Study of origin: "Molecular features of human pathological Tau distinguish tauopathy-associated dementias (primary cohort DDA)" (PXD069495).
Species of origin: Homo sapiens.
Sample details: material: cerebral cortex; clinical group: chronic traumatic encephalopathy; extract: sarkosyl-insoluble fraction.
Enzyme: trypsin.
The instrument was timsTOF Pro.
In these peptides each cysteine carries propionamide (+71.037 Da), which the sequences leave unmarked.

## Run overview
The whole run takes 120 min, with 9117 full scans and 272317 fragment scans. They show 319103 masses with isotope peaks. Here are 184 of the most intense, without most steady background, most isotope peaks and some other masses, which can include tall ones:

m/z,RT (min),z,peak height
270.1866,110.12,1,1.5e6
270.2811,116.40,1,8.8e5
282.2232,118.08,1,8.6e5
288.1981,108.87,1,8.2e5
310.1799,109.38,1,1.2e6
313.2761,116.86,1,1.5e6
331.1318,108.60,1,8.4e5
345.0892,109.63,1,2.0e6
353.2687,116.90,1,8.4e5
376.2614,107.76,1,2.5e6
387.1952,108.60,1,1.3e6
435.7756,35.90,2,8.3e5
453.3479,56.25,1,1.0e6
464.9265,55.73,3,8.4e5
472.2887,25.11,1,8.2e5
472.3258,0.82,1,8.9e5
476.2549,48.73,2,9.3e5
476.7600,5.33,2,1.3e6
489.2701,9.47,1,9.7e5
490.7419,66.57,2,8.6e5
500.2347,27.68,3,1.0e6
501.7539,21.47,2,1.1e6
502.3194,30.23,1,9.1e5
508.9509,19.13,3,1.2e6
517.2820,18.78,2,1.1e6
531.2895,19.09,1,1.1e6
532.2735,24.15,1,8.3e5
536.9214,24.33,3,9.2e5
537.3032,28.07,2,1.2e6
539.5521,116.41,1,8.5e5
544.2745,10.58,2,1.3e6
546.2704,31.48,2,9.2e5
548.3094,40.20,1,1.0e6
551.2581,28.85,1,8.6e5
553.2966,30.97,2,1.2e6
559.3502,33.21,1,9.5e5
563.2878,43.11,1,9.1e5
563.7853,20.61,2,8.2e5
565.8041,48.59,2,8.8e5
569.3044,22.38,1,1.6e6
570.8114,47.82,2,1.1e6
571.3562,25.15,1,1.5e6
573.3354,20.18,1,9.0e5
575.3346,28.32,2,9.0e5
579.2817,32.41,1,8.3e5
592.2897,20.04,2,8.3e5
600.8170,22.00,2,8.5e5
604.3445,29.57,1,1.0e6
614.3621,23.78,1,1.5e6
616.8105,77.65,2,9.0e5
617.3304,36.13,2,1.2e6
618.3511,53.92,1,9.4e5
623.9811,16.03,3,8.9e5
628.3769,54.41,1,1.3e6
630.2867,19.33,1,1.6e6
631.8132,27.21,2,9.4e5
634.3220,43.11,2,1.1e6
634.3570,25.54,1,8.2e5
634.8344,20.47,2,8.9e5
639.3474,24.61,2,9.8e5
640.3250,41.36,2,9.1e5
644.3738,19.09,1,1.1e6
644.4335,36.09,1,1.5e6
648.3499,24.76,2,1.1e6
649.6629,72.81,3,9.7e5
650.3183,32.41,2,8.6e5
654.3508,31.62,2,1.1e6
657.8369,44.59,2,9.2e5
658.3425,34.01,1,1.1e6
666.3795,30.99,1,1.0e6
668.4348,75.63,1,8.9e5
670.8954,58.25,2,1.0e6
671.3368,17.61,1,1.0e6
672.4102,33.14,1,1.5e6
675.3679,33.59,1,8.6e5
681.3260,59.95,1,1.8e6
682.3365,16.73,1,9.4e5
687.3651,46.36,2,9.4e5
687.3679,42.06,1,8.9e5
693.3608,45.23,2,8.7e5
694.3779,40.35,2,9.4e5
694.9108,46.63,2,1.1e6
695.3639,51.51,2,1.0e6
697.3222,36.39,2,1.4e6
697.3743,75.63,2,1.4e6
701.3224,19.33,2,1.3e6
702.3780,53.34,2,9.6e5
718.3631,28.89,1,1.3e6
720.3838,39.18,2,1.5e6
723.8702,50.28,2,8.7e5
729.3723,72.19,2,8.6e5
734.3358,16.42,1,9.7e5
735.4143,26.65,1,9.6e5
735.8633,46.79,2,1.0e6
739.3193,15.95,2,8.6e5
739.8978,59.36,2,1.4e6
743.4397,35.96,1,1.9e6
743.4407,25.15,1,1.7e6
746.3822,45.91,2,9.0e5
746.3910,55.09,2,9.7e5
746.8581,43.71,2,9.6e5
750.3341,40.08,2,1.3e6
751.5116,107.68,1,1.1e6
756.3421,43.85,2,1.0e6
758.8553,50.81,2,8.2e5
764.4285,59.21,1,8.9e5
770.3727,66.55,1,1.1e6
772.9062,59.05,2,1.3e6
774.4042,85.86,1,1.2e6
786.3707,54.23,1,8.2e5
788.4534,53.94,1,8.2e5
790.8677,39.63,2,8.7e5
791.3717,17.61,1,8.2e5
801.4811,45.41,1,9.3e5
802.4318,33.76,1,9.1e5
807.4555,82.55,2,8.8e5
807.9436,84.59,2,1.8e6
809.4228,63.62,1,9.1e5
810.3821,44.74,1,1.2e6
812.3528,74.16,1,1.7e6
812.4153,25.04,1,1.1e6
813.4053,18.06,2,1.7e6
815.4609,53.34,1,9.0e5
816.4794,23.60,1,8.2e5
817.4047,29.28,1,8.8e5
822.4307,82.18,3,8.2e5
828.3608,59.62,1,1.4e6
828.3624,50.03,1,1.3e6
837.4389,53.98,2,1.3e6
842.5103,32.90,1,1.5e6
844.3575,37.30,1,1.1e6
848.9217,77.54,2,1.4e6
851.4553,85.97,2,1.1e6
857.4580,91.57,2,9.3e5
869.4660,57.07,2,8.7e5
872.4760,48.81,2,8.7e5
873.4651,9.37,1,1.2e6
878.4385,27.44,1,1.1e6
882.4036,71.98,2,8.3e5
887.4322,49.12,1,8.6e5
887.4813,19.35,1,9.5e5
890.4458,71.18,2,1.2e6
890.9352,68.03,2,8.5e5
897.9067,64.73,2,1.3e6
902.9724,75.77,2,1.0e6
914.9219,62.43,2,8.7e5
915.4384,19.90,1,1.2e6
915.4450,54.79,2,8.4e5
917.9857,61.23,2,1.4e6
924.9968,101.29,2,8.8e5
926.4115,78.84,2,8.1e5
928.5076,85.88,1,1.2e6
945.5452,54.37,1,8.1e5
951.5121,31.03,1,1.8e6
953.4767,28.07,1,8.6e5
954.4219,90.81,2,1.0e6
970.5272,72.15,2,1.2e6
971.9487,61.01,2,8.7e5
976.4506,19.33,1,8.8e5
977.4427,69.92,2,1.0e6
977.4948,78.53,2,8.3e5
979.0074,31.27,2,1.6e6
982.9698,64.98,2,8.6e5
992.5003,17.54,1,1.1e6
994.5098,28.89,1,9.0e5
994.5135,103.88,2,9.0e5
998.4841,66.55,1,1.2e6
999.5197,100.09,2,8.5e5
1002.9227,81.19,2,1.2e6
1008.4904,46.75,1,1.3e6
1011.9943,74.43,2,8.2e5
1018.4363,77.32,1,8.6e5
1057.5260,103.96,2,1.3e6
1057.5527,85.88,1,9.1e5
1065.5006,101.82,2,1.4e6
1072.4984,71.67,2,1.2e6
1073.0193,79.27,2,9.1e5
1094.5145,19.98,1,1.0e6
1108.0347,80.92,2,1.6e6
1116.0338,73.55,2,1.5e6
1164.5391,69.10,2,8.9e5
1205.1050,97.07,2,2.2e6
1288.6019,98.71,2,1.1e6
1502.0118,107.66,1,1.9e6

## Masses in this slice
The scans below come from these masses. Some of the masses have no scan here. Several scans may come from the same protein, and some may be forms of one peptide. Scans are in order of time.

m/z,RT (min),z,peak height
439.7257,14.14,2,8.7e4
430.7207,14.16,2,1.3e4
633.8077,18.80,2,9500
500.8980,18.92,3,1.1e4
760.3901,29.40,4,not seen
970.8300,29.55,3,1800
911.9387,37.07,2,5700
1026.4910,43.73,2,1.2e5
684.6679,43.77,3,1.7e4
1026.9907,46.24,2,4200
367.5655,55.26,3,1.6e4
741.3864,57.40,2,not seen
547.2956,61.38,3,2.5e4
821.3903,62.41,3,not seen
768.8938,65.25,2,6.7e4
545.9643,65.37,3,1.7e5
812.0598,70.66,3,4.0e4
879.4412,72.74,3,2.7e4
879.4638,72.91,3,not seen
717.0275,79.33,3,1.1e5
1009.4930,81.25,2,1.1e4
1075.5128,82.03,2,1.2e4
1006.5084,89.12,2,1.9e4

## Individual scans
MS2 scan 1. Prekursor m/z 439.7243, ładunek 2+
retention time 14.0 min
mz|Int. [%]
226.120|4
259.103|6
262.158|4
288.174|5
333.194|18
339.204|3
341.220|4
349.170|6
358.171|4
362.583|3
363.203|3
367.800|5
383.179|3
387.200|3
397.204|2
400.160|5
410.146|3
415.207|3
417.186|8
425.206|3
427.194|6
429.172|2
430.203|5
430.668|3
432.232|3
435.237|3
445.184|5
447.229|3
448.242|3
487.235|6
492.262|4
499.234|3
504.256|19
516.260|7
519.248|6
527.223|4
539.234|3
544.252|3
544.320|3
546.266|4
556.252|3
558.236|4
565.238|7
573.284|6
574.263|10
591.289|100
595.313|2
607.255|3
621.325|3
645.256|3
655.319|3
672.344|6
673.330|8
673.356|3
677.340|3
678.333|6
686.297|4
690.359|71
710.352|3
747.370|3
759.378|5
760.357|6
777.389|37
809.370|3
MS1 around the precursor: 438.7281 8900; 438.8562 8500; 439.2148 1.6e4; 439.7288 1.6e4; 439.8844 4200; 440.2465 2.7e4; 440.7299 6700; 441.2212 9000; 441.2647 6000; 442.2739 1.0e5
Possible identities:
1. TSVSGNWK (0.99)
From: Synapsin-1 (SYN1, P17600)
Fragment ions:
- y5, 591.289
- y6, 690.359
- y7, 777.389
- y4, 504.256
- y2, 333.194
- y5-NH3, 574.263
- y6-NH3, 673.330
- int(SGN), 259.103
- y5-H2O, 573.284
- y4-NH3, 487.235
- y6-H2O, 672.344
- y7-NH3, 760.357
- int(SGNW), 445.184
- y7-H2O, 759.378
- y3-NH3, 430.203
- int(VSGN), 358.171
- y3, 447.229

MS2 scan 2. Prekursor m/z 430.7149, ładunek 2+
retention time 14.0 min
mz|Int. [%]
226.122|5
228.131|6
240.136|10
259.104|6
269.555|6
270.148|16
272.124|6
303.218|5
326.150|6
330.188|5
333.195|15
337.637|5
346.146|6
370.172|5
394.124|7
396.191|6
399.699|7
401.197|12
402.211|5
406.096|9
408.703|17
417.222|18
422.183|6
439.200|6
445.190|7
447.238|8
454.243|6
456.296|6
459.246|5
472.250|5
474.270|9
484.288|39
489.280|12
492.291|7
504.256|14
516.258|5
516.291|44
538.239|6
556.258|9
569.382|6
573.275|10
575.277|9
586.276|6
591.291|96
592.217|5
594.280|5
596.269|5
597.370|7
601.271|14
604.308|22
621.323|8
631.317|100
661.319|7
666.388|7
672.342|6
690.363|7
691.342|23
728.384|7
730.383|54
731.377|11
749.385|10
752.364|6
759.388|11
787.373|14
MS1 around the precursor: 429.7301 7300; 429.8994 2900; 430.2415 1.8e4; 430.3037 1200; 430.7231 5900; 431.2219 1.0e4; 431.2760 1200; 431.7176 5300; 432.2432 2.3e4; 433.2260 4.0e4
Relative to scan 1, the neutral mass is about 18.02 Da lighter. Recurring here: scan 1's y2, y3, y4, y5 and y6. Moved by the same mass: that scan's y7 to 759.388.
Possible identities:
1. TS(-18.01)VSGNWK (0.55)
2. T(-18.01)SVSGNWK (0.30)
From: Synapsin-1 (SYN1, P17600)
Fragment ions (best match):
- y5, 591.291
- b3, 270.148
- y2, 333.195
- y4, 504.256
- y7, 759.388
- y5-H2O, 573.275
- y3, 447.238
- y6, 690.363
- int(SGNW), 445.190
- b5-H2O, 396.191
- int(SGN), 259.104
- y6-H2O, 672.342

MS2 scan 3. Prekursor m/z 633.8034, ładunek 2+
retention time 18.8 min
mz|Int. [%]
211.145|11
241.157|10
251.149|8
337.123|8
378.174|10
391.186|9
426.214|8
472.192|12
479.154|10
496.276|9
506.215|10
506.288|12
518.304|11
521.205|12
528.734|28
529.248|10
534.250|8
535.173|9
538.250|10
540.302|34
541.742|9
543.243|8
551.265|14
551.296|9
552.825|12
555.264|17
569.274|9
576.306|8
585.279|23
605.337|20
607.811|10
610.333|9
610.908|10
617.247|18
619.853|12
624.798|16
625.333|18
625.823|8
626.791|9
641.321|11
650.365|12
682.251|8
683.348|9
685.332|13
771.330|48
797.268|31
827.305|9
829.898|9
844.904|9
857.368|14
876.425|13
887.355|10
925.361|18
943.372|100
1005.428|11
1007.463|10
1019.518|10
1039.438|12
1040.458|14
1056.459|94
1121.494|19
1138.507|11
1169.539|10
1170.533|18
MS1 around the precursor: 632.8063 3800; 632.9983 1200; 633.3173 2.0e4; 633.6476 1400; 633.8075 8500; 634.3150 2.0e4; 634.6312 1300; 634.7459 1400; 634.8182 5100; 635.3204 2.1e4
Possible identities:
1. PLIGDHQDEDK (0.99)
From: Synapsin-1 (SYN1, P17600)
Fragment ions:
- y8, 943.372
- y9, 1056.459
- y6, 771.330
- y9²⁺, 528.734
- y10²⁺, 585.279
- y8-H2O, 925.361
- y5-NH3, 617.247
- prec-H2O²⁺, 624.798
- b8, 876.425
- y8²⁺, 472.192
- y9-NH3, 1039.438
- b2, 211.145
- y10, 1169.539
- y4, 506.215
- b5, 496.276
- y3, 391.186

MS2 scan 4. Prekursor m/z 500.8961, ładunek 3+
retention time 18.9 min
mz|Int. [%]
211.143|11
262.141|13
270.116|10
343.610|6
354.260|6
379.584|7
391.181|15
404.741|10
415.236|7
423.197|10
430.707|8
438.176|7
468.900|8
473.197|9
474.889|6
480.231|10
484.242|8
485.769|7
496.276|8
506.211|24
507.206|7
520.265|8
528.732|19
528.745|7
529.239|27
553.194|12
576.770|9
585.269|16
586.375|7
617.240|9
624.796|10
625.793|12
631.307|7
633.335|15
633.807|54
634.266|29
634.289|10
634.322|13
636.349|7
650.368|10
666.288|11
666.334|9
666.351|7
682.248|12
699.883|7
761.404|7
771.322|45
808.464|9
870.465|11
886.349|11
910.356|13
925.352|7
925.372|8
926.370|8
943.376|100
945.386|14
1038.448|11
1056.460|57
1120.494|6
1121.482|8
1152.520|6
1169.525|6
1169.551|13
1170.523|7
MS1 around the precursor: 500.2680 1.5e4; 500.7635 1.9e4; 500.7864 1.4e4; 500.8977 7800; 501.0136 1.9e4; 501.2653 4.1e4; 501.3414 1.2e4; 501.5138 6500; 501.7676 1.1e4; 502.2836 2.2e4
Relative to scan 3, this peptide measures about 234.07 Da heavier. Shared peaks include that scan's y3, y4, y6, y8, y9, y9²⁺, y10 and y10²⁺.
Possible identities:
1. SM(+15.99)PLIGDHQDEDK (0.98)
From: Synapsin-1 (SYN1, P17600)
Fragment ions:
- y8, 943.376
- y9, 1056.460
- y11²⁺, 633.807
- y6, 771.322
- y5, 634.266
- y4, 506.211
- y9²⁺, 528.732
- y10²⁺, 585.269
- int(PLIGDH), 633.335
- y3, 391.181
- y10, 1169.551
- y2, 262.141
- int(PL), 211.143
- y9-H2O, 1038.448
- y7, 886.349
- y11-H2O²⁺, 624.796
- int(IGDH), 423.197
- y5-NH3, 617.240
- y10-NH3²⁺, 576.770
- y8-H2O M+1, 926.370
- y8-H2O, 925.372
- int(PLIGD), 496.276
- int(GDHQ), 438.176
- y10-NH3, 1152.520

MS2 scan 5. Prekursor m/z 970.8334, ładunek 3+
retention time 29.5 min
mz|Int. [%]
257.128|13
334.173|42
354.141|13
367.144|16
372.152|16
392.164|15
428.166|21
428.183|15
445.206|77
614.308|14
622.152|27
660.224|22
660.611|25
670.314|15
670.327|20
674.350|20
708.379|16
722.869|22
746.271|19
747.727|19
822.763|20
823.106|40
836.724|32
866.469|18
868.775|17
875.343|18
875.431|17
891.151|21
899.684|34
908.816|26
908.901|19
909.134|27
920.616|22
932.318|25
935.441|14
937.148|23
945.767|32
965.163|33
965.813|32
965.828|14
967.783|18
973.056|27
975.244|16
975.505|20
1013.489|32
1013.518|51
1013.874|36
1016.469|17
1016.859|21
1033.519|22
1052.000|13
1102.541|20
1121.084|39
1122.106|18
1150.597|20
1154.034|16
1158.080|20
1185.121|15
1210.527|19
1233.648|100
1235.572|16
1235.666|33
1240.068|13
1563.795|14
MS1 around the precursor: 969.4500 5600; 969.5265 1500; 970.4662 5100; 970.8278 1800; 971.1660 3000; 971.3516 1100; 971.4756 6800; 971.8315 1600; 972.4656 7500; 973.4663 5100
Possible identities:
1. TSQQPAGPPAQQRPPPQGGPPQPGPGPQR (0.90)
From: Synapsin-1 (SYN1, P17600)
Fragment ions:
- y25²⁺, 1233.648
- b4, 445.206
- y10-NH3, 1013.518
- y22²⁺, 1121.084
- prec-NH3³⁺, 965.163
- y28³⁺, 937.148
- b14²⁺, 722.869
- b23²⁺, 1150.597
- b13²⁺, 674.350
- b17-NH3²⁺, 875.431
- y7, 708.379
- b4-NH3, 428.183
- b7, 670.314
- y24²⁺, 1185.121
- b10, 935.441
- y16, 1563.795

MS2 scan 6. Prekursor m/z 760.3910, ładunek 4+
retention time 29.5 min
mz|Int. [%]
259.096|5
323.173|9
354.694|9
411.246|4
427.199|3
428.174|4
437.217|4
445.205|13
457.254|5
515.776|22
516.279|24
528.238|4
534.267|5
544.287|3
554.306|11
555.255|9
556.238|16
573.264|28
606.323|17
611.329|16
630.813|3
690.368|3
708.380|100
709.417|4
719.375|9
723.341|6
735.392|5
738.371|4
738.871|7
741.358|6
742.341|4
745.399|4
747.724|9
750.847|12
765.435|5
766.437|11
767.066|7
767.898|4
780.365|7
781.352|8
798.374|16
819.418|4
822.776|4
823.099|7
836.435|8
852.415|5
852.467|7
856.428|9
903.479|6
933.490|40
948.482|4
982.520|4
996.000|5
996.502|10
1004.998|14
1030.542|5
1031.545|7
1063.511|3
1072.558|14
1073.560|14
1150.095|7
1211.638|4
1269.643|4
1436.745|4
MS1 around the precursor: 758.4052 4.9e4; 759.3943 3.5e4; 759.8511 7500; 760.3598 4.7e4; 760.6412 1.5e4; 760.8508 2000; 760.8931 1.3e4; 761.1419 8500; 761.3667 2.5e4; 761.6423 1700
Against scan 5, the neutral mass is about 128.06 Da heavier. The peaks in common include scan 5's y7. Moved by the same mass, divided by the ion's charge: that scan's b4 to 573.264 (b5 here), b7 to 798.374 (b8 here), b10 to 1063.511 (b11 here), b13²⁺ to 738.371 (b14²⁺ here).
Possible identities:
1. QTSQQPAGPPAQQRPPPQGGPPQPGPGPQR (0.99)
From: Synapsin-1 (SYN1, P17600)
Fragment ions:
- y7, 708.380
- y9, 933.490
- b5, 573.264
- y10²⁺ M+1, 516.279
- y10²⁺, 515.776
- y6, 611.329
- b8, 798.374
- b5-NH3, 556.238
- b20²⁺, 1004.998
- y21²⁺, 1072.558
- b4, 445.205
- y5, 554.306
- b20-NH3²⁺, 996.502
- y7²⁺, 354.694
- y22³⁺, 747.724
- int(PPQ), 323.173
- b5-H2O, 555.255
- b8-NH3, 781.352
- y8, 836.435
- b8-H2O, 780.365
- b14²⁺ M+1, 738.871
- y10 M+1, 1031.545
- b7-H2O, 723.341
- b7, 741.358
- b20-H2O²⁺, 996.000
- y10, 1030.542
- y4, 457.254
- int(PPPQGG), 534.267
- b14²⁺, 738.371
- int(PPQGG), 437.217
- y25³⁺, 822.776
- y8-NH3, 819.418
- b4-NH3, 428.174
- b11, 1063.511
- b4-H2O, 427.199
- y11²⁺, 544.287

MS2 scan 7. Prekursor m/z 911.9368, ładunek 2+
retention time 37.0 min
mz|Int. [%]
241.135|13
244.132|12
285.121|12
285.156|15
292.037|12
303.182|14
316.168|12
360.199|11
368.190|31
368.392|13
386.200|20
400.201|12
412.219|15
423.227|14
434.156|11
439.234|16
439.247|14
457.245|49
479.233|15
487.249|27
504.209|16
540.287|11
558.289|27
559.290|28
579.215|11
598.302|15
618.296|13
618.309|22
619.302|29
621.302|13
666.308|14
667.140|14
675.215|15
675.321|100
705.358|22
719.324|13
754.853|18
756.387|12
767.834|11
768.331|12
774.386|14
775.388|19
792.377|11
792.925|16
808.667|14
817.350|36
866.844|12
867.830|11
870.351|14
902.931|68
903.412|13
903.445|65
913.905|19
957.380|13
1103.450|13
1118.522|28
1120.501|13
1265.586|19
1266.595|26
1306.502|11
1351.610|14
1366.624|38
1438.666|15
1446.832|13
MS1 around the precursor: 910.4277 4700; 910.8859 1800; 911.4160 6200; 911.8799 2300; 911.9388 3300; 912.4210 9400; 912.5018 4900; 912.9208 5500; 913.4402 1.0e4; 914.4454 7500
Possible identities:
1. TAAAAATFSEQVGGGSGGAGR (0.99)
From: Synapsin-1 (SYN1, P17600)
Fragment ions:
- y9, 675.321
- prec-H2O²⁺, 902.931
- b6, 457.245
- y15, 1366.624
- b5-H2O, 368.190
- y13, 1118.522
- b7, 558.289
- y14 M+1, 1266.595
- b8, 705.358
- b5, 386.200
- y14, 1265.586
- y17²⁺, 754.853
- b6-H2O, 439.234
- int(QVG), 285.156
- y3, 303.182
- y10, 774.386
- y8, 618.296
- prec-NH3²⁺, 903.412
- b3, 244.132
- y10-H2O, 756.387
- y5-NH3, 400.201
- y4, 360.199
- b7-H2O, 540.287
- b9, 792.377

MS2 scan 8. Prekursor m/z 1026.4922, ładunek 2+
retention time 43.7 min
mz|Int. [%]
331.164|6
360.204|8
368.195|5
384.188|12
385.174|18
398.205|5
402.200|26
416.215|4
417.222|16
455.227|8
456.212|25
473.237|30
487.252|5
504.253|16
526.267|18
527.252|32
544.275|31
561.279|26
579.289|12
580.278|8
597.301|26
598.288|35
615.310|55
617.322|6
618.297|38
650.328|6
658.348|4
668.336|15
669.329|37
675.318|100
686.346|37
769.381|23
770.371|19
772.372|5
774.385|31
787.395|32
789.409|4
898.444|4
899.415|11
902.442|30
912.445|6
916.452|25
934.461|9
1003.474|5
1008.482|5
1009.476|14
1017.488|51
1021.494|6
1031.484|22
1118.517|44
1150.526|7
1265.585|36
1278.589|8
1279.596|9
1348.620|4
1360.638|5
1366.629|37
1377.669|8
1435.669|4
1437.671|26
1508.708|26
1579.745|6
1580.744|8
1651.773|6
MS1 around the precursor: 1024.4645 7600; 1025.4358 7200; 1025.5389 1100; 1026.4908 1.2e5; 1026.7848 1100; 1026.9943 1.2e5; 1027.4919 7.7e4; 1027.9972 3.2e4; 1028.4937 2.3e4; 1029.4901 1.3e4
Against scan 7, the neutral mass is about 229.11 Da heavier. Shared peaks include scan 7's y4, y8, y9, y10, y13, y14 and y15. Moved by the same mass: scan 7's b3 to 473.237 (b5 here), b5 to 615.310 (b7 here), b6 to 686.346 (b8 here), b7 to 787.395 (b9 here), b8 to 934.461 (b10 here).
Possible identities:
1. QTTAAAAATFSEQVGGGSGGAGR (0.99)
From: Synapsin-1 (SYN1, P17600)
Fragment ions:
- y9, 675.318
- b7, 615.310
- prec-H2O²⁺, 1017.488
- y13, 1118.517
- y8, 618.297
- y15, 1366.629
- b8-NH3, 669.329
- b8, 686.346
- y14, 1265.585
- b7-NH3, 598.288
- b6-NH3, 527.252
- b9, 787.395
- y10, 774.385
- b6, 544.275
- y11, 902.442
- b5, 473.237
- y16, 1437.671
- b4, 402.200
- y7, 561.279
- y17, 1508.708
- b7-H2O, 597.301
- b5-NH3, 456.212
- b10-H2O, 916.452
- b9-H2O, 769.381
- y12, 1031.484
- b9-NH3, 770.371
- b6-H2O, 526.267
- b4-NH3, 385.174
- y6, 504.253
- y5, 417.222
- b8-H2O, 668.336
- b4-H2O, 384.188
- b10, 934.461
- b13 M+1, 1279.596
- y18 M+1, 1580.744
- b14, 1377.669
- b13, 1278.589
- b5-H2O, 455.227
- y4, 360.204
- b12, 1150.526
- y18, 1579.745
- b11, 1021.494
- b3, 331.164
- b14-NH3, 1360.638
- b11-H2O, 1003.474
- a8, 658.348
- y15-H2O, 1348.620

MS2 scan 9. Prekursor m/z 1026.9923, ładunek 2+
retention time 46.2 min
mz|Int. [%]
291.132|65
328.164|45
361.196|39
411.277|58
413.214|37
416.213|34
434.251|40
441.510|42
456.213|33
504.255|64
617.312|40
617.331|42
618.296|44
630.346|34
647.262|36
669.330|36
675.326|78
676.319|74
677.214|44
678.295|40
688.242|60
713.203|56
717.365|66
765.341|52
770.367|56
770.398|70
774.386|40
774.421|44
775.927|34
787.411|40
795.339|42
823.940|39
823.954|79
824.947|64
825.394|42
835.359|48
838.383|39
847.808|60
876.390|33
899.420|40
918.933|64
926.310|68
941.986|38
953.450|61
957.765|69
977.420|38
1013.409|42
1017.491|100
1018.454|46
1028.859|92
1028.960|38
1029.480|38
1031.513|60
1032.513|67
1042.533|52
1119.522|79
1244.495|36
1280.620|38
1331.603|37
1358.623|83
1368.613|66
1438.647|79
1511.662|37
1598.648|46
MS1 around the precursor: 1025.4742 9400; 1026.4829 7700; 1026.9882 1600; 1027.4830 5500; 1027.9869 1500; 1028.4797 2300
Relative to scan 8, this peptide measures about 1.00 Da heavier. Shared peaks include scan 8's y6, y8, y9 and y10. Moved by the same mass: scan 8's y13 to 1119.522, y16 to 1438.647.
Possible identities:
1. QTTAAAAATFSEQ(+0.98)VGGGSGGAGR (0.75)
2. QTTAAAAATFSEQVGGGSGGAGR isolated at M+1 (0.05)
From: Synapsin-1 (SYN1, P17600), if the peptide is right
Fragment ions (best match):
- y13, 1119.522
- y16, 1438.647
- y9, 675.326
- y6, 504.255
- b9-NH3, 770.367
- prec-NH3²⁺, 1018.454
- y8, 618.296
- y10, 774.386
- b8-NH3, 669.330
- b5-NH3, 456.213

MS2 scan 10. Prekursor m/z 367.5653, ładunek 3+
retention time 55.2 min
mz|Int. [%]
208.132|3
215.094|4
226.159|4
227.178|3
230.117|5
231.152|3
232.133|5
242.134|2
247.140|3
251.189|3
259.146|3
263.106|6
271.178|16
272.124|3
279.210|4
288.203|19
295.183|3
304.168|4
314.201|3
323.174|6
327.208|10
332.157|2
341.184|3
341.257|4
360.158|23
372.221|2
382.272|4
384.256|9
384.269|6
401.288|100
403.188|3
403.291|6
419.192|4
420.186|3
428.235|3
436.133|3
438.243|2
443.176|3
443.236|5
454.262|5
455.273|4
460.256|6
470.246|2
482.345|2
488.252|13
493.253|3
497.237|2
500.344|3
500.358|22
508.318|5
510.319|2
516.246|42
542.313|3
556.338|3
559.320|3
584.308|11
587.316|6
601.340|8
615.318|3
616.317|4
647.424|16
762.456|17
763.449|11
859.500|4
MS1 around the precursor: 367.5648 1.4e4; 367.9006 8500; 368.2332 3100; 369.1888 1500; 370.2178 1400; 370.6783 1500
Possible identities:
1. LKPDFVLIR (0.99)
From: Synapsin-1 (SYN1, P17600)
Fragment ions:
- y3, 401.288
- int(PDF), 360.158
- y4, 500.358
- y2, 288.203
- y6, 762.456
- y2-NH3, 271.178
- y5, 647.424
- int(KPDF), 488.252
- b5-NH3, 584.308
- y3-NH3, 384.256
- b5, 601.340
- b4, 454.262
- y7, 859.500
- b8-NH3²⁺, 455.273
- int(KPD), 341.184
- y4-H2O, 482.345

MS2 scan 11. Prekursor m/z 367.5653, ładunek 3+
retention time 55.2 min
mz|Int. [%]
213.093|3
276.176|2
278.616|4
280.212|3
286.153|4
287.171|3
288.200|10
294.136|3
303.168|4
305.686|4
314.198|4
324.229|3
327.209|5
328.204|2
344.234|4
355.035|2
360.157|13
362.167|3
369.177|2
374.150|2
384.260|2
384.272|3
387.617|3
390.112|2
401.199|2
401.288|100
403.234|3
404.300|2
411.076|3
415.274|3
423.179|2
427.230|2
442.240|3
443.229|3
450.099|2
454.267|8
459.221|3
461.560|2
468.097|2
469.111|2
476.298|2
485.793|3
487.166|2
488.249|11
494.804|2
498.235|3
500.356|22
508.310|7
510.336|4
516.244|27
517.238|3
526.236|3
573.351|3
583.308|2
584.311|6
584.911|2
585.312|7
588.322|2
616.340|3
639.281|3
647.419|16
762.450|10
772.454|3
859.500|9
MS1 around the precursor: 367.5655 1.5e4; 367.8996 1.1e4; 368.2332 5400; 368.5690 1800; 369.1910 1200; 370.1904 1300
The same precursor as scan 10 and at about the same time. The peaks in common include that scan's b4, y2, y3, y4, y5, y6 and y7.
Possible identities:
1. LKPDFVLIR (0.99)
From: Synapsin-1 (SYN1, P17600)
Fragment ions:
- y3, 401.288
- y4, 500.356
- y5, 647.419
- int(PDF), 360.157
- int(KPDF), 488.249
- y2, 288.200
- y6, 762.450
- y7, 859.500
- b4, 454.267
- b5-NH3, 584.311
- int(PDFV), 459.221
- y7³⁺, 287.171
- y8-NH3²⁺, 485.793
- y3-NH3, 384.260

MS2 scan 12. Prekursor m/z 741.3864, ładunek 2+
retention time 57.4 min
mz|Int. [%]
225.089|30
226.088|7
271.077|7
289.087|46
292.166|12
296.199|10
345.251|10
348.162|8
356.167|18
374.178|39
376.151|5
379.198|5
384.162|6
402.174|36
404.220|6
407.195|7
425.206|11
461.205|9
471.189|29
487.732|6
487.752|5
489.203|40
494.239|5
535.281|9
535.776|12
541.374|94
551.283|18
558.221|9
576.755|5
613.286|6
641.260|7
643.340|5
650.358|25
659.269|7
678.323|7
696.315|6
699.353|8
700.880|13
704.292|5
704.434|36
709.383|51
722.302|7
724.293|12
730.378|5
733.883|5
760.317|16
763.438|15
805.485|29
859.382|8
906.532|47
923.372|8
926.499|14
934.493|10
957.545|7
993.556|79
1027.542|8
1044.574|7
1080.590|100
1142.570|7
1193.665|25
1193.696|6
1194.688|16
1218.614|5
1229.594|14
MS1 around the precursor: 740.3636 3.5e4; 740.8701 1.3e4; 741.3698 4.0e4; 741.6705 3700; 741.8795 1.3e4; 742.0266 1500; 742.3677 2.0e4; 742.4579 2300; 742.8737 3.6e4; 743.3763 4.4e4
Possible identities:
1. (+27.99)-EMLSSTTYPVVVK (0.85)
From: Synapsin-1 (SYN1, P17600)
Fragment ions:
- y10, 1080.590
- y5, 541.374
- y9, 993.556
- y8, 906.532
- b2, 289.087
- b4, 489.203
- a3, 374.178
- b3, 402.174
- y6, 704.434
- y7, 805.485
- b4-H2O, 471.189
- y11, 1193.665
- b7-H2O, 760.317
- int(PVV), 296.199
- y3, 345.251
- a4, 461.205
- b5-H2O, 558.221
- b8-H2O, 923.372
- b6-H2O, 659.269
- b2-H2O, 271.077
- b3-H2O, 384.162

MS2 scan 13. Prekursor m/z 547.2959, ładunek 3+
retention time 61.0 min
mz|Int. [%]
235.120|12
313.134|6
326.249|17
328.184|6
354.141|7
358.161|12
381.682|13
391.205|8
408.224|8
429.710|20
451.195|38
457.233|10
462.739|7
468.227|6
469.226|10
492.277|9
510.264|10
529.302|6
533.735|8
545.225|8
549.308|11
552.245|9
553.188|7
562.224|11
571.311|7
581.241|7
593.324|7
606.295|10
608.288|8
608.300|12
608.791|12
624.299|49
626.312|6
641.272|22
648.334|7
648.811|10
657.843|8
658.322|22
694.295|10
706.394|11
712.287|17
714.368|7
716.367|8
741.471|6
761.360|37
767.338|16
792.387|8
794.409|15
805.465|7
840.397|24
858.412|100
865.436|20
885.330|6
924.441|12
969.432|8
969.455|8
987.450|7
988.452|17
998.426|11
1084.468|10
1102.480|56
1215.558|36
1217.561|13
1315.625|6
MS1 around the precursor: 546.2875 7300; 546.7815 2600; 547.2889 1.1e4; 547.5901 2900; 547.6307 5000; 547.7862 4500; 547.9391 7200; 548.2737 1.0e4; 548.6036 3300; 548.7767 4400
Possible identities:
1. VLLVIDEPHTDW(+3.99)AK (0.85)
From: Synapsin-1 (SYN1, P17600)
Fragment ions:
- y7, 858.412
- y9, 1102.480
- y5, 624.299
- int(PHTD), 451.195
- y6, 761.360
- y10, 1215.558
- y7-H2O, 840.397
- int(PHTDW(+3.99)), 641.272
- y7²⁺, 429.710
- b3, 326.249
- int(PH), 235.120
- int(IDE), 358.161
- y9-H2O, 1084.468
- y5-H2O, 606.295
- y11-H2O²⁺, 648.811
- int(VIDE), 457.233
- y8-H2O, 969.432
- y10²⁺, 608.288
- y3, 408.224
- y8, 987.450
- int(HTD), 354.141
- y12²⁺, 714.368

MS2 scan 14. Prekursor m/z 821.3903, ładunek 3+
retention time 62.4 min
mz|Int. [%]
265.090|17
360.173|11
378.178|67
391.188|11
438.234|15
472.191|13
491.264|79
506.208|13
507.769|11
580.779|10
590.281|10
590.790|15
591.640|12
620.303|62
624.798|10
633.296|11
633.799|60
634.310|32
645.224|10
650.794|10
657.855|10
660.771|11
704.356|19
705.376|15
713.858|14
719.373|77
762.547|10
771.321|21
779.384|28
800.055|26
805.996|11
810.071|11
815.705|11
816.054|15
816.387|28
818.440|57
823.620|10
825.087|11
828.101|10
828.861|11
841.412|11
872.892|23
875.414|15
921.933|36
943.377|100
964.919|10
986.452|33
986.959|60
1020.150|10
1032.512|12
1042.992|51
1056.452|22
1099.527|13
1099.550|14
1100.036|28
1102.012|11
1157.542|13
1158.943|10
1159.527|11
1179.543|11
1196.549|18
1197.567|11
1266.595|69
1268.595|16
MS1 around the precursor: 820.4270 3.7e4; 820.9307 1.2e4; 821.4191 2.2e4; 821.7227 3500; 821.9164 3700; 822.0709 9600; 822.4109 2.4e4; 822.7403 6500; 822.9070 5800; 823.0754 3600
Possible identities:
1. DHIIEVVGS(+27.99)SMPLIGDHQDEDK (0.20)
2. DHIIEVVGSS(+27.99)MPLIGDHQDEDK (0.20)
From: Synapsin-1 (SYN1, P17600), if the peptide is right
Fragment ions (best match):
- y8, 943.377
- y11, 1266.595
- y11²⁺, 633.799
- y9, 1056.452
- y6, 771.321
- b11, 1196.549
- y8²⁺, 472.191
- y4, 506.208
- y15²⁺, 828.861
- prec-NH3³⁺, 815.705
- y3, 391.188
- y11-H2O²⁺, 624.798

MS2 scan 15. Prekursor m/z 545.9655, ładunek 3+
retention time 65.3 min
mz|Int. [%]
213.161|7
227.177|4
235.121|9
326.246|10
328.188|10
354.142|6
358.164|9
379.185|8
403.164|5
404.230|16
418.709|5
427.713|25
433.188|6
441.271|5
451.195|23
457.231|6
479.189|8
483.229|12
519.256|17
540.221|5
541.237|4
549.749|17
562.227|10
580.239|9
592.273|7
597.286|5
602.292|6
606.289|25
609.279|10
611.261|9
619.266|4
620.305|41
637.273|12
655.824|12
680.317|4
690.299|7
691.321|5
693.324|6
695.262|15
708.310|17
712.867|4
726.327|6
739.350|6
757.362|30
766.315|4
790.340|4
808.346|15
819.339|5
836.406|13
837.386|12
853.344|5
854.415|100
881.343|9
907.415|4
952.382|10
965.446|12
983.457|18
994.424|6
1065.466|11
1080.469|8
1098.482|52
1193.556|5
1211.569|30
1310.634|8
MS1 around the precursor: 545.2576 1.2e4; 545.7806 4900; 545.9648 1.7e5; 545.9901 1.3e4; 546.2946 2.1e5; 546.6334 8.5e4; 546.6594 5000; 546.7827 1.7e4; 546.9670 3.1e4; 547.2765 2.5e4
Relative to scan 13, this peptide measures about 3.99 Da lighter. Recurring here: scan 13's b3. Moved by the same mass, divided by the ion's charge: that scan's y3 to 404.230, y5 to 620.305, y6 to 757.362, y7 to 854.415, y7²⁺ to 427.713.
Possible identities:
1. VLLVIDEPHTDWAK (0.99)
From: Synapsin-1 (SYN1, P17600)
Fragment ions:
- y7, 854.415
- y9, 1098.482
- y5, 620.305
- y10, 1211.569
- y6, 757.362
- y7²⁺, 427.713
- y10²⁺, 606.289
- int(PHTD), 451.195
- y8, 983.457
- int(PHTDWA), 708.310
- y4, 519.256
- y9²⁺, 549.749
- y3, 404.230
- y7-H2O, 836.406
- y8-H2O²⁺, 483.229
- int(PHTDW), 637.273
- y7-NH3, 837.386
- y8-H2O, 965.446
- y11²⁺, 655.824
- int(VID), 328.188
- b3, 326.246
- int(IDE), 358.164
- int(PH), 235.121
- y6²⁺, 379.185
- y9-H2O, 1080.469
- int(DEPH), 479.189
- y11, 1310.634
- b2, 213.161
- y5-H2O, 602.292
- y6-H2O, 739.350
- int(VIDE), 457.231
- int(HTD), 354.142
- int(LVID), 441.271
- y7-H2O²⁺, 418.709
- int(TDW), 403.164
- int(HTDW), 540.221
- y10-H2O, 1193.556
- y10-H2O²⁺, 597.286
- int(LL), 227.177
- y9-NH3²⁺, 541.237

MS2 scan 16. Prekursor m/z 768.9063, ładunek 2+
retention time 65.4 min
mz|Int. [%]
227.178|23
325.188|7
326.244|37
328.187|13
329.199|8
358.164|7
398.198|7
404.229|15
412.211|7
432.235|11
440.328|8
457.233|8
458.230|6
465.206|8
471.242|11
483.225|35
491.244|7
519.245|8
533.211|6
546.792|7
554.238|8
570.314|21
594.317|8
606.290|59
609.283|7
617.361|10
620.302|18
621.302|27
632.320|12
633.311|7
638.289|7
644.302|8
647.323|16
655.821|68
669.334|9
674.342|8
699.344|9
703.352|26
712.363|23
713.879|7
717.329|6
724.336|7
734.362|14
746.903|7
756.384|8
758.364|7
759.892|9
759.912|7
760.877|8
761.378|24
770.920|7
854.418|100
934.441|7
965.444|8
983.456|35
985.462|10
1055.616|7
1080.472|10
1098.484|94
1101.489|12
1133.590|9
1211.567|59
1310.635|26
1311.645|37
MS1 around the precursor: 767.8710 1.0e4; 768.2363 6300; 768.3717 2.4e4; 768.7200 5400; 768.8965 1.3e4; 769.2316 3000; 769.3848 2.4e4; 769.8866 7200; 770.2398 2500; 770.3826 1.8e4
Against scan 15, this peptide measures about 99.08 Da lighter. The peaks in common include scan 15's y5, y7, y8, y9, y10, y10²⁺, y11 and y11²⁺.
Possible identities:
1. LLVIDEPHTDWAK (0.99)
From: Synapsin-1 (SYN1, P17600)
Fragment ions:
- y7, 854.418
- y9, 1098.484
- y11²⁺, 655.821
- y10, 1211.567
- y10²⁺, 606.290
- b3, 326.244
- y11 M+1, 1311.645
- y8-H2O²⁺, 483.225
- y8, 983.456
- y11, 1310.635
- y12-H2O²⁺, 703.352
- y12²⁺, 712.363
- b2, 227.178
- y5, 620.302
- y3, 404.229
- int(VID), 328.187
- y9-H2O, 1080.472
- prec-H2O²⁺, 759.892
- b10, 1133.590
- int(EPHT), 465.206
- y8-H2O, 965.444

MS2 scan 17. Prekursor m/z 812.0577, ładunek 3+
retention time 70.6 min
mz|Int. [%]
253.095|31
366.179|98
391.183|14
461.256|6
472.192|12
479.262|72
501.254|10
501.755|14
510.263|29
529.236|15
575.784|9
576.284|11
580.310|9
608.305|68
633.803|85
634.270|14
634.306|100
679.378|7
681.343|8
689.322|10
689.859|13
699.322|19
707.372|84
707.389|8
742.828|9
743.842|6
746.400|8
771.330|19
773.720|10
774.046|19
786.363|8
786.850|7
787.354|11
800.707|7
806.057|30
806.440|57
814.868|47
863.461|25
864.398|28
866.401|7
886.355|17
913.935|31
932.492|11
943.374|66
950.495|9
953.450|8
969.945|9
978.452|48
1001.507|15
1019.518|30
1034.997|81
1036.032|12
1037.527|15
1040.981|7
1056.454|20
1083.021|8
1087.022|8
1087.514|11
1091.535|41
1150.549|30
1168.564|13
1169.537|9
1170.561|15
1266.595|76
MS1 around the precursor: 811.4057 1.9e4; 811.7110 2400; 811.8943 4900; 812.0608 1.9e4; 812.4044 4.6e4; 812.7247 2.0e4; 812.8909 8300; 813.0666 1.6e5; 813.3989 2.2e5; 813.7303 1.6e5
Compared with scan 3, this peptide measures about 1167.56 Da heavier. The peaks in common include that scan's y3, y6, y8, y8²⁺, y9 and y10.
Possible identities:
1. DHIIEVVGSSMPLIGDHQDEDK (0.99)
From: Synapsin-1 (SYN1, P17600)
Fragment ions:
- y11²⁺ M+1, 634.306
- b3, 366.179
- y11²⁺, 633.803
- b6, 707.372
- y19²⁺, 1034.997
- y11, 1266.595
- b4, 479.262
- b5, 608.305
- y8, 943.374
- b7, 806.440
- y18²⁺, 978.452
- y15²⁺, 814.868
- y20²⁺, 1091.535
- y17²⁺, 913.935
- b2, 253.095
- prec-H2O³⁺, 806.057
- b10-H2O, 1019.518
- b11-H2O, 1150.549
- b10-H2O²⁺, 510.263
- y16²⁺, 864.398
- b8, 863.461
- y9, 1056.454
- y6, 771.330
- y12²⁺, 699.322
- y7, 886.355
- b10, 1037.527
- y3, 391.183
- y5, 634.270
- b11, 1168.564
- b13²⁺, 689.859
- y8²⁺, 472.192
- b9-H2O, 932.492
- b11-H2O²⁺ M+1, 576.284
- y21³⁺, 773.720
- a5, 580.310
- b9, 950.495
- b11-H2O²⁺, 575.784
- y10, 1169.537
- y18-NH3²⁺, 969.945
- y13²⁺, 742.828
- y14²⁺, 786.363
- b14²⁺, 746.400
- y20-NH3²⁺, 1083.021
- b20²⁺, 1087.022
- a6, 679.378
- b4-H2O, 461.256

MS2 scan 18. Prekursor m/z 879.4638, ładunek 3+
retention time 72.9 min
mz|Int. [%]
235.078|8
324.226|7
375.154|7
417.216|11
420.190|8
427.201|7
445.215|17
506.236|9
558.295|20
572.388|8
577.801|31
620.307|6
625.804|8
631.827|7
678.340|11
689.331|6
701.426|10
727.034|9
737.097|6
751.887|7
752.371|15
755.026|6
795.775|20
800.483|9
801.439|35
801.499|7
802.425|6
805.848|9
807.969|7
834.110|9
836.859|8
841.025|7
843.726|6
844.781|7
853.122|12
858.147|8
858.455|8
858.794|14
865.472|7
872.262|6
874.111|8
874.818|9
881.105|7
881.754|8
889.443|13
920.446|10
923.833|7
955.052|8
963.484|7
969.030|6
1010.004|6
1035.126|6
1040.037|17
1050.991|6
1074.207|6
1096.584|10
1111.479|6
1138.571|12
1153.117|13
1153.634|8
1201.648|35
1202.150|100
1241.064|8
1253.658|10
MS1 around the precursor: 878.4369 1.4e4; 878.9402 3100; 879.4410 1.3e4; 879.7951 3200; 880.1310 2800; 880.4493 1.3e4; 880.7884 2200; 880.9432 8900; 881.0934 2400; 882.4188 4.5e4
Compared with scan 4, this peptide measures about 1135.70 Da heavier. Moved by the same mass, divided by the ion's charge: that scan's y9²⁺ to 1096.584 (y19²⁺ here), y10²⁺ to 1153.117 (y20²⁺ here), y11²⁺ to 1201.648 (y21²⁺ here).
Possible identities:
1. SM(+15.99)PLIGDHQDEDKQLIVELVVNK (0.90)
From: Synapsin-1 (SYN1, P17600)
Fragment ions:
- y21³⁺, 801.439
- y21²⁺, 1201.648
- b5, 558.295
- y18²⁺, 1040.037
- b4, 445.215
- y20²⁺, 1153.117
- a4, 417.216
- y6, 701.426
- y19²⁺, 1096.584
- b14²⁺, 805.848
- y7, 800.483
- b2, 235.078
- b4-H2O, 427.201
- int(PLI), 324.226

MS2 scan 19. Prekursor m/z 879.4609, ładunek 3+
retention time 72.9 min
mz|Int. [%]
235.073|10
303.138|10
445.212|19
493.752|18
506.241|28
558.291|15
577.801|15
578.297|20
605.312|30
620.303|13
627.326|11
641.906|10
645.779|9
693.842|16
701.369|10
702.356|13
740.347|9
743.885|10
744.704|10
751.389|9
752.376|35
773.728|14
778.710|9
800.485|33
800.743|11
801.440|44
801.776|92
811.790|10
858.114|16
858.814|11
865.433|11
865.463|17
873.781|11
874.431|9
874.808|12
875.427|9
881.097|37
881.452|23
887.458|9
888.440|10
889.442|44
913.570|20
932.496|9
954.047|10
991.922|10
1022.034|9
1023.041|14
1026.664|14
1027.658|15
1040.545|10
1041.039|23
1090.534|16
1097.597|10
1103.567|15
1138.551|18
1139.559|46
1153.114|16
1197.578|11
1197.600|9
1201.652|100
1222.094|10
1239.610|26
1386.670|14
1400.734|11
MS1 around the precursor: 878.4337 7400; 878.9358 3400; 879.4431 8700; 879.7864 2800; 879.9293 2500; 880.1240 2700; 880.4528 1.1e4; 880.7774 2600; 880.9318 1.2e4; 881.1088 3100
Same precursor as scan 18 and at about the same time. Recurring here: that scan's b2, b4, b5, y7, y20²⁺ and y21²⁺.
Possible identities:
1. SM(+15.99)PLIGDHQDEDKQLIVELVVNK (0.90)
From: Synapsin-1 (SYN1, P17600)
Fragment ions:
- y21²⁺, 1201.652
- y7, 800.485
- y8, 913.570
- b4, 445.212
- y20²⁺, 1153.114
- y9 M+1, 1027.658
- b5, 558.291
- y9, 1026.664
- prec-NH3³⁺, 873.781
- y11²⁺, 641.906
- b2, 235.073

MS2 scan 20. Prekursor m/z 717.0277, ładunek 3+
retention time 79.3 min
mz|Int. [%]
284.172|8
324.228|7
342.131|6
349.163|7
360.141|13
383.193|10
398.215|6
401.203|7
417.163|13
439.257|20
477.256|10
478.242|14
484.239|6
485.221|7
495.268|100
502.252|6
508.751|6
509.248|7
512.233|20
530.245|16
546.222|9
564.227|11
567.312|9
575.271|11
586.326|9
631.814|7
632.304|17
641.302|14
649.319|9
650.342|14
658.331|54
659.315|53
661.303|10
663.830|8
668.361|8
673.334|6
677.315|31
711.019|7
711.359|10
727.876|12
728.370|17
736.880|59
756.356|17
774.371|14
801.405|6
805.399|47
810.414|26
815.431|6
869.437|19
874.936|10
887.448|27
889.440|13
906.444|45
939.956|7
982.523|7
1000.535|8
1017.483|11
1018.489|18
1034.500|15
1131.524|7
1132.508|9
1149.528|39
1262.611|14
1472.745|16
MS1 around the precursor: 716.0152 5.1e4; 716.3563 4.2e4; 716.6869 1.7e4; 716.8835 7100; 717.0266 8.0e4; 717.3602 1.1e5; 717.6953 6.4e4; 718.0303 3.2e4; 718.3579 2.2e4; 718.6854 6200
Possible identities:
1. LGTEEFPLIDQTFYPNHK (0.99)
From: Synapsin-1 (SYN1, P17600)
Fragment ions:
- y4, 495.268
- y12²⁺, 736.880
- y5, 658.331
- y6, 805.399
- y7, 906.444
- y9, 1149.528
- b6, 677.315
- b8, 887.448
- y13²⁺, 810.414
- int(PLID), 439.257
- b5-H2O, 512.233
- b8-H2O, 869.437
- y17²⁺, 1018.489
- b7-H2O, 756.356
- y12-NH3²⁺, 728.370
- b5, 530.245
- y12, 1472.745
- y8, 1034.500
- y10, 1262.611
- y5-NH3, 641.302
- y4-NH3, 478.242
- b7, 774.371
- int(TEE), 360.141
- int(GTEE), 417.163
- y12-H2O²⁺, 727.876
- y9²⁺, 575.271
- y8-NH3, 1017.483
- y14²⁺, 874.936
- prec-H2O³⁺ M+1, 711.359
- y4-H2O, 477.256
- b4-H2O, 383.193
- int(PLIDQ), 567.312
- a6, 649.319
- y9-NH3, 1132.508
- b9, 1000.535
- int(PLIDQT), 668.361
- y2, 284.172
- b9-H2O, 982.523
- b4, 401.203
- int(PLI), 324.228
- y10²⁺, 631.814
- y9-H2O, 1131.524
- int(PNH), 349.163
- y8-NH3²⁺, 509.248
- prec-H2O³⁺, 711.019
- y3, 398.215
- int(TEE-H2O), 342.131
- y8-H2O²⁺, 508.751
- a5, 502.252
- y13-H2O²⁺, 801.405

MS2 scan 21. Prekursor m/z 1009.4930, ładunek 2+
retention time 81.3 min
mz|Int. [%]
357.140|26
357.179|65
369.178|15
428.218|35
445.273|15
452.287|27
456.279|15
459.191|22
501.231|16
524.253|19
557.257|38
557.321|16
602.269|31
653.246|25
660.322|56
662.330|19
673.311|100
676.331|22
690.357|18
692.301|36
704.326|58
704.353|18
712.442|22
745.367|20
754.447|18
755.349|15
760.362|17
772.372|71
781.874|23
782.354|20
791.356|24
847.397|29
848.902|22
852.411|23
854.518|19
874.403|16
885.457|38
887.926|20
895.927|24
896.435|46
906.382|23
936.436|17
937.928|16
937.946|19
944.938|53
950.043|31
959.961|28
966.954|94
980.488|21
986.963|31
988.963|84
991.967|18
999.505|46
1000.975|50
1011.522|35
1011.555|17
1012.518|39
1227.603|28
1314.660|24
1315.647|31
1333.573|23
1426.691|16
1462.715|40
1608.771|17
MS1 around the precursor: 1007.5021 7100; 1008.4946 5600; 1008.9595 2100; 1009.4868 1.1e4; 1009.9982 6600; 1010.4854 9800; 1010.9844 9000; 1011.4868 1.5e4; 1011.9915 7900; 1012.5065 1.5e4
Possible identities:
1. VEQAEFSDLNLVAHANGGF (0.99)
From: Synapsin-1 (SYN1, P17600)
Fragment ions:
- y7, 673.311
- y8, 772.372
- b3, 357.179
- b6, 704.326
- prec-NH3²⁺, 1000.975
- y10, 999.505
- y9, 885.457
- b5, 557.257
- b4, 428.218
- y6, 602.269
- y12, 1227.603
- y18²⁺, 959.961
- b7, 791.356
- y13, 1314.660
- b8, 906.382
- a6, 676.331
- y8-NH3, 755.349

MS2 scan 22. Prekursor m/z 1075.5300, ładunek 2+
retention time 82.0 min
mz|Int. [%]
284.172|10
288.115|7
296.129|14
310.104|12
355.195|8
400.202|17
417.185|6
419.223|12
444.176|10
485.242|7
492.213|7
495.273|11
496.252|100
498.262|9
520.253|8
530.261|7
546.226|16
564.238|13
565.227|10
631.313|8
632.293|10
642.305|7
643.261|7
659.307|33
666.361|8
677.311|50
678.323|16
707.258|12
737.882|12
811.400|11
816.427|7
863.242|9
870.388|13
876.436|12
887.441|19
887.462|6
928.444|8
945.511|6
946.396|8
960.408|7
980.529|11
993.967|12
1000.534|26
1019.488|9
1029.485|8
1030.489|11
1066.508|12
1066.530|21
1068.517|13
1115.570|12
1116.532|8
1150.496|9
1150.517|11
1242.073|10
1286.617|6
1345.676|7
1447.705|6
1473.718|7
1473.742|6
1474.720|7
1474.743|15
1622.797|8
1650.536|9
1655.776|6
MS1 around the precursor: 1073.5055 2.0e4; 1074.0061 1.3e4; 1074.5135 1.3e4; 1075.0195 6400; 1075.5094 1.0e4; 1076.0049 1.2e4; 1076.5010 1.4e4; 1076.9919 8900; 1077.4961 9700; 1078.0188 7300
Possible identities:
1. LGTEEFPLIDQTFYPN(+0.98)HK (0.40)
From: Synapsin-1 (SYN1, P17600), if the peptide is right
Fragment ions:
- y4, 496.252
- b6, 677.311
- y5, 659.307
- b9, 1000.534
- prec-H2O²⁺, 1066.530
- b8, 887.441
- b10, 1115.570
- b17-NH3²⁺, 993.967
- y9, 1150.517
- y2, 284.172
- y10²⁺, 632.293
- b13-NH3, 1474.720
- b13-H2O, 1473.718
- y12, 1473.742

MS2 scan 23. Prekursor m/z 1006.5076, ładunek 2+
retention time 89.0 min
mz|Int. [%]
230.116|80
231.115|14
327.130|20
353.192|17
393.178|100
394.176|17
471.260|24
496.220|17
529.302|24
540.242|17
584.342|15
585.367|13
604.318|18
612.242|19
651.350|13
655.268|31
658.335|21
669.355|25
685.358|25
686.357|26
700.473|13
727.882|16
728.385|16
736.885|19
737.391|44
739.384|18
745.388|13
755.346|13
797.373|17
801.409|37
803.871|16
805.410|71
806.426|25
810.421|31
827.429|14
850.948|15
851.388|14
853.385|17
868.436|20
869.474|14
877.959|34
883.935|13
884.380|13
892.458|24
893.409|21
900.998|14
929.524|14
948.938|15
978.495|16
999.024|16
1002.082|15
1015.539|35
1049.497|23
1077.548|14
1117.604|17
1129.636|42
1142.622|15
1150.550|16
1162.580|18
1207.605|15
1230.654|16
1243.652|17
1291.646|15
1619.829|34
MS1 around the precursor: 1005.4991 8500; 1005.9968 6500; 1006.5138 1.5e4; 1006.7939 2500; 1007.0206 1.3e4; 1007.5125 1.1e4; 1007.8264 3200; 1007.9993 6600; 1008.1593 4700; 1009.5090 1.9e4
Possible identities:
1. KLGTEEFPLIDQTFYPN (0.99)
From: Synapsin-1 (SYN1, P17600)
Fragment ions:
- y3, 393.178
- y2, 230.116
- b7, 805.410
- b14-H2O²⁺, 801.409
- b9, 1015.539
- b14, 1619.829
- b14²⁺, 810.421
- b12²⁺, 686.357
- b5, 529.302
- b6, 658.335
- b13²⁺, 736.885
- b11, 1243.652
- y4, 540.242
- b13-NH3²⁺, 728.385
- b13-H2O²⁺, 727.882
- y10, 1207.605
- y7, 884.380

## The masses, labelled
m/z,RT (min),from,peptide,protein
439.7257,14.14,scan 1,TSVSGNWK,SYN1
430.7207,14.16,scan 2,TS(-18.01)VSGNWK (site uncertain),SYN1
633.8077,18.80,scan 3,PLIGDHQDEDK,SYN1
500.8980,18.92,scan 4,SM(+15.99)PLIGDHQDEDK,SYN1
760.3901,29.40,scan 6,QTSQQPAGPPAQQRPPPQGGPPQPGPGPQR,SYN1
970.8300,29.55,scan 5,TSQQPAGPPAQQRPPPQGGPPQPGPGPQR,SYN1
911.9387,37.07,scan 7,TAAAAATFSEQVGGGSGGAGR,SYN1
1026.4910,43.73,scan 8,QTTAAAAATFSEQVGGGSGGAGR,SYN1
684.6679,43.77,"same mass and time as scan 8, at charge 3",QTTAAAAATFSEQVGGGSGGAGR,SYN1
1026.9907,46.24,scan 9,QTTAAAAATFSEQ(+0.98)VGGGSGGAGR (uncertain),"SYN1, if the peptide is right"
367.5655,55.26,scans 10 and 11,LKPDFVLIR,SYN1
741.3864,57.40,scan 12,(+27.99)-EMLSSTTYPVVVK,SYN1
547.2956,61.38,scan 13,VLLVIDEPHTDW(+3.99)AK,SYN1
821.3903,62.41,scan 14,DHIIEVVGS(+27.99)SMPLIGDHQDEDK (only a guess),"SYN1, if the peptide is right"
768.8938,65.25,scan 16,LLVIDEPHTDWAK,SYN1
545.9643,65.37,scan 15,VLLVIDEPHTDWAK,SYN1
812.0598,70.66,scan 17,DHIIEVVGSSMPLIGDHQDEDK,SYN1
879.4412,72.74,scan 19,SM(+15.99)PLIGDHQDEDKQLIVELVVNK,SYN1
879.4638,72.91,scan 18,SM(+15.99)PLIGDHQDEDKQLIVELVVNK,SYN1
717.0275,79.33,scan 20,LGTEEFPLIDQTFYPNHK,SYN1
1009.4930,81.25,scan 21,VEQAEFSDLNLVAHANGGF,SYN1
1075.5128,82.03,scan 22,LGTEEFPLIDQTFYPN(+0.98)HK (only a guess),"SYN1, if the peptide is right"
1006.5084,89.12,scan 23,KLGTEEFPLIDQTFYPN,SYN1

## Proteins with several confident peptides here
- Scans 1, 2, 3, 4, 5, 6, 7, 8, 10, 11, 12, 13, 15, 16, 17, 18, 19, 20, 21 and 23: 16 peptides of Synapsin-1 (SYN1, P17600). These scans cover residues 86-108, 115-128, 143-161, 178-186, 238-269, 329-336, 382-413 and 447-476 of its 705 residues. Scans 9, 14 and 22 may belong here too.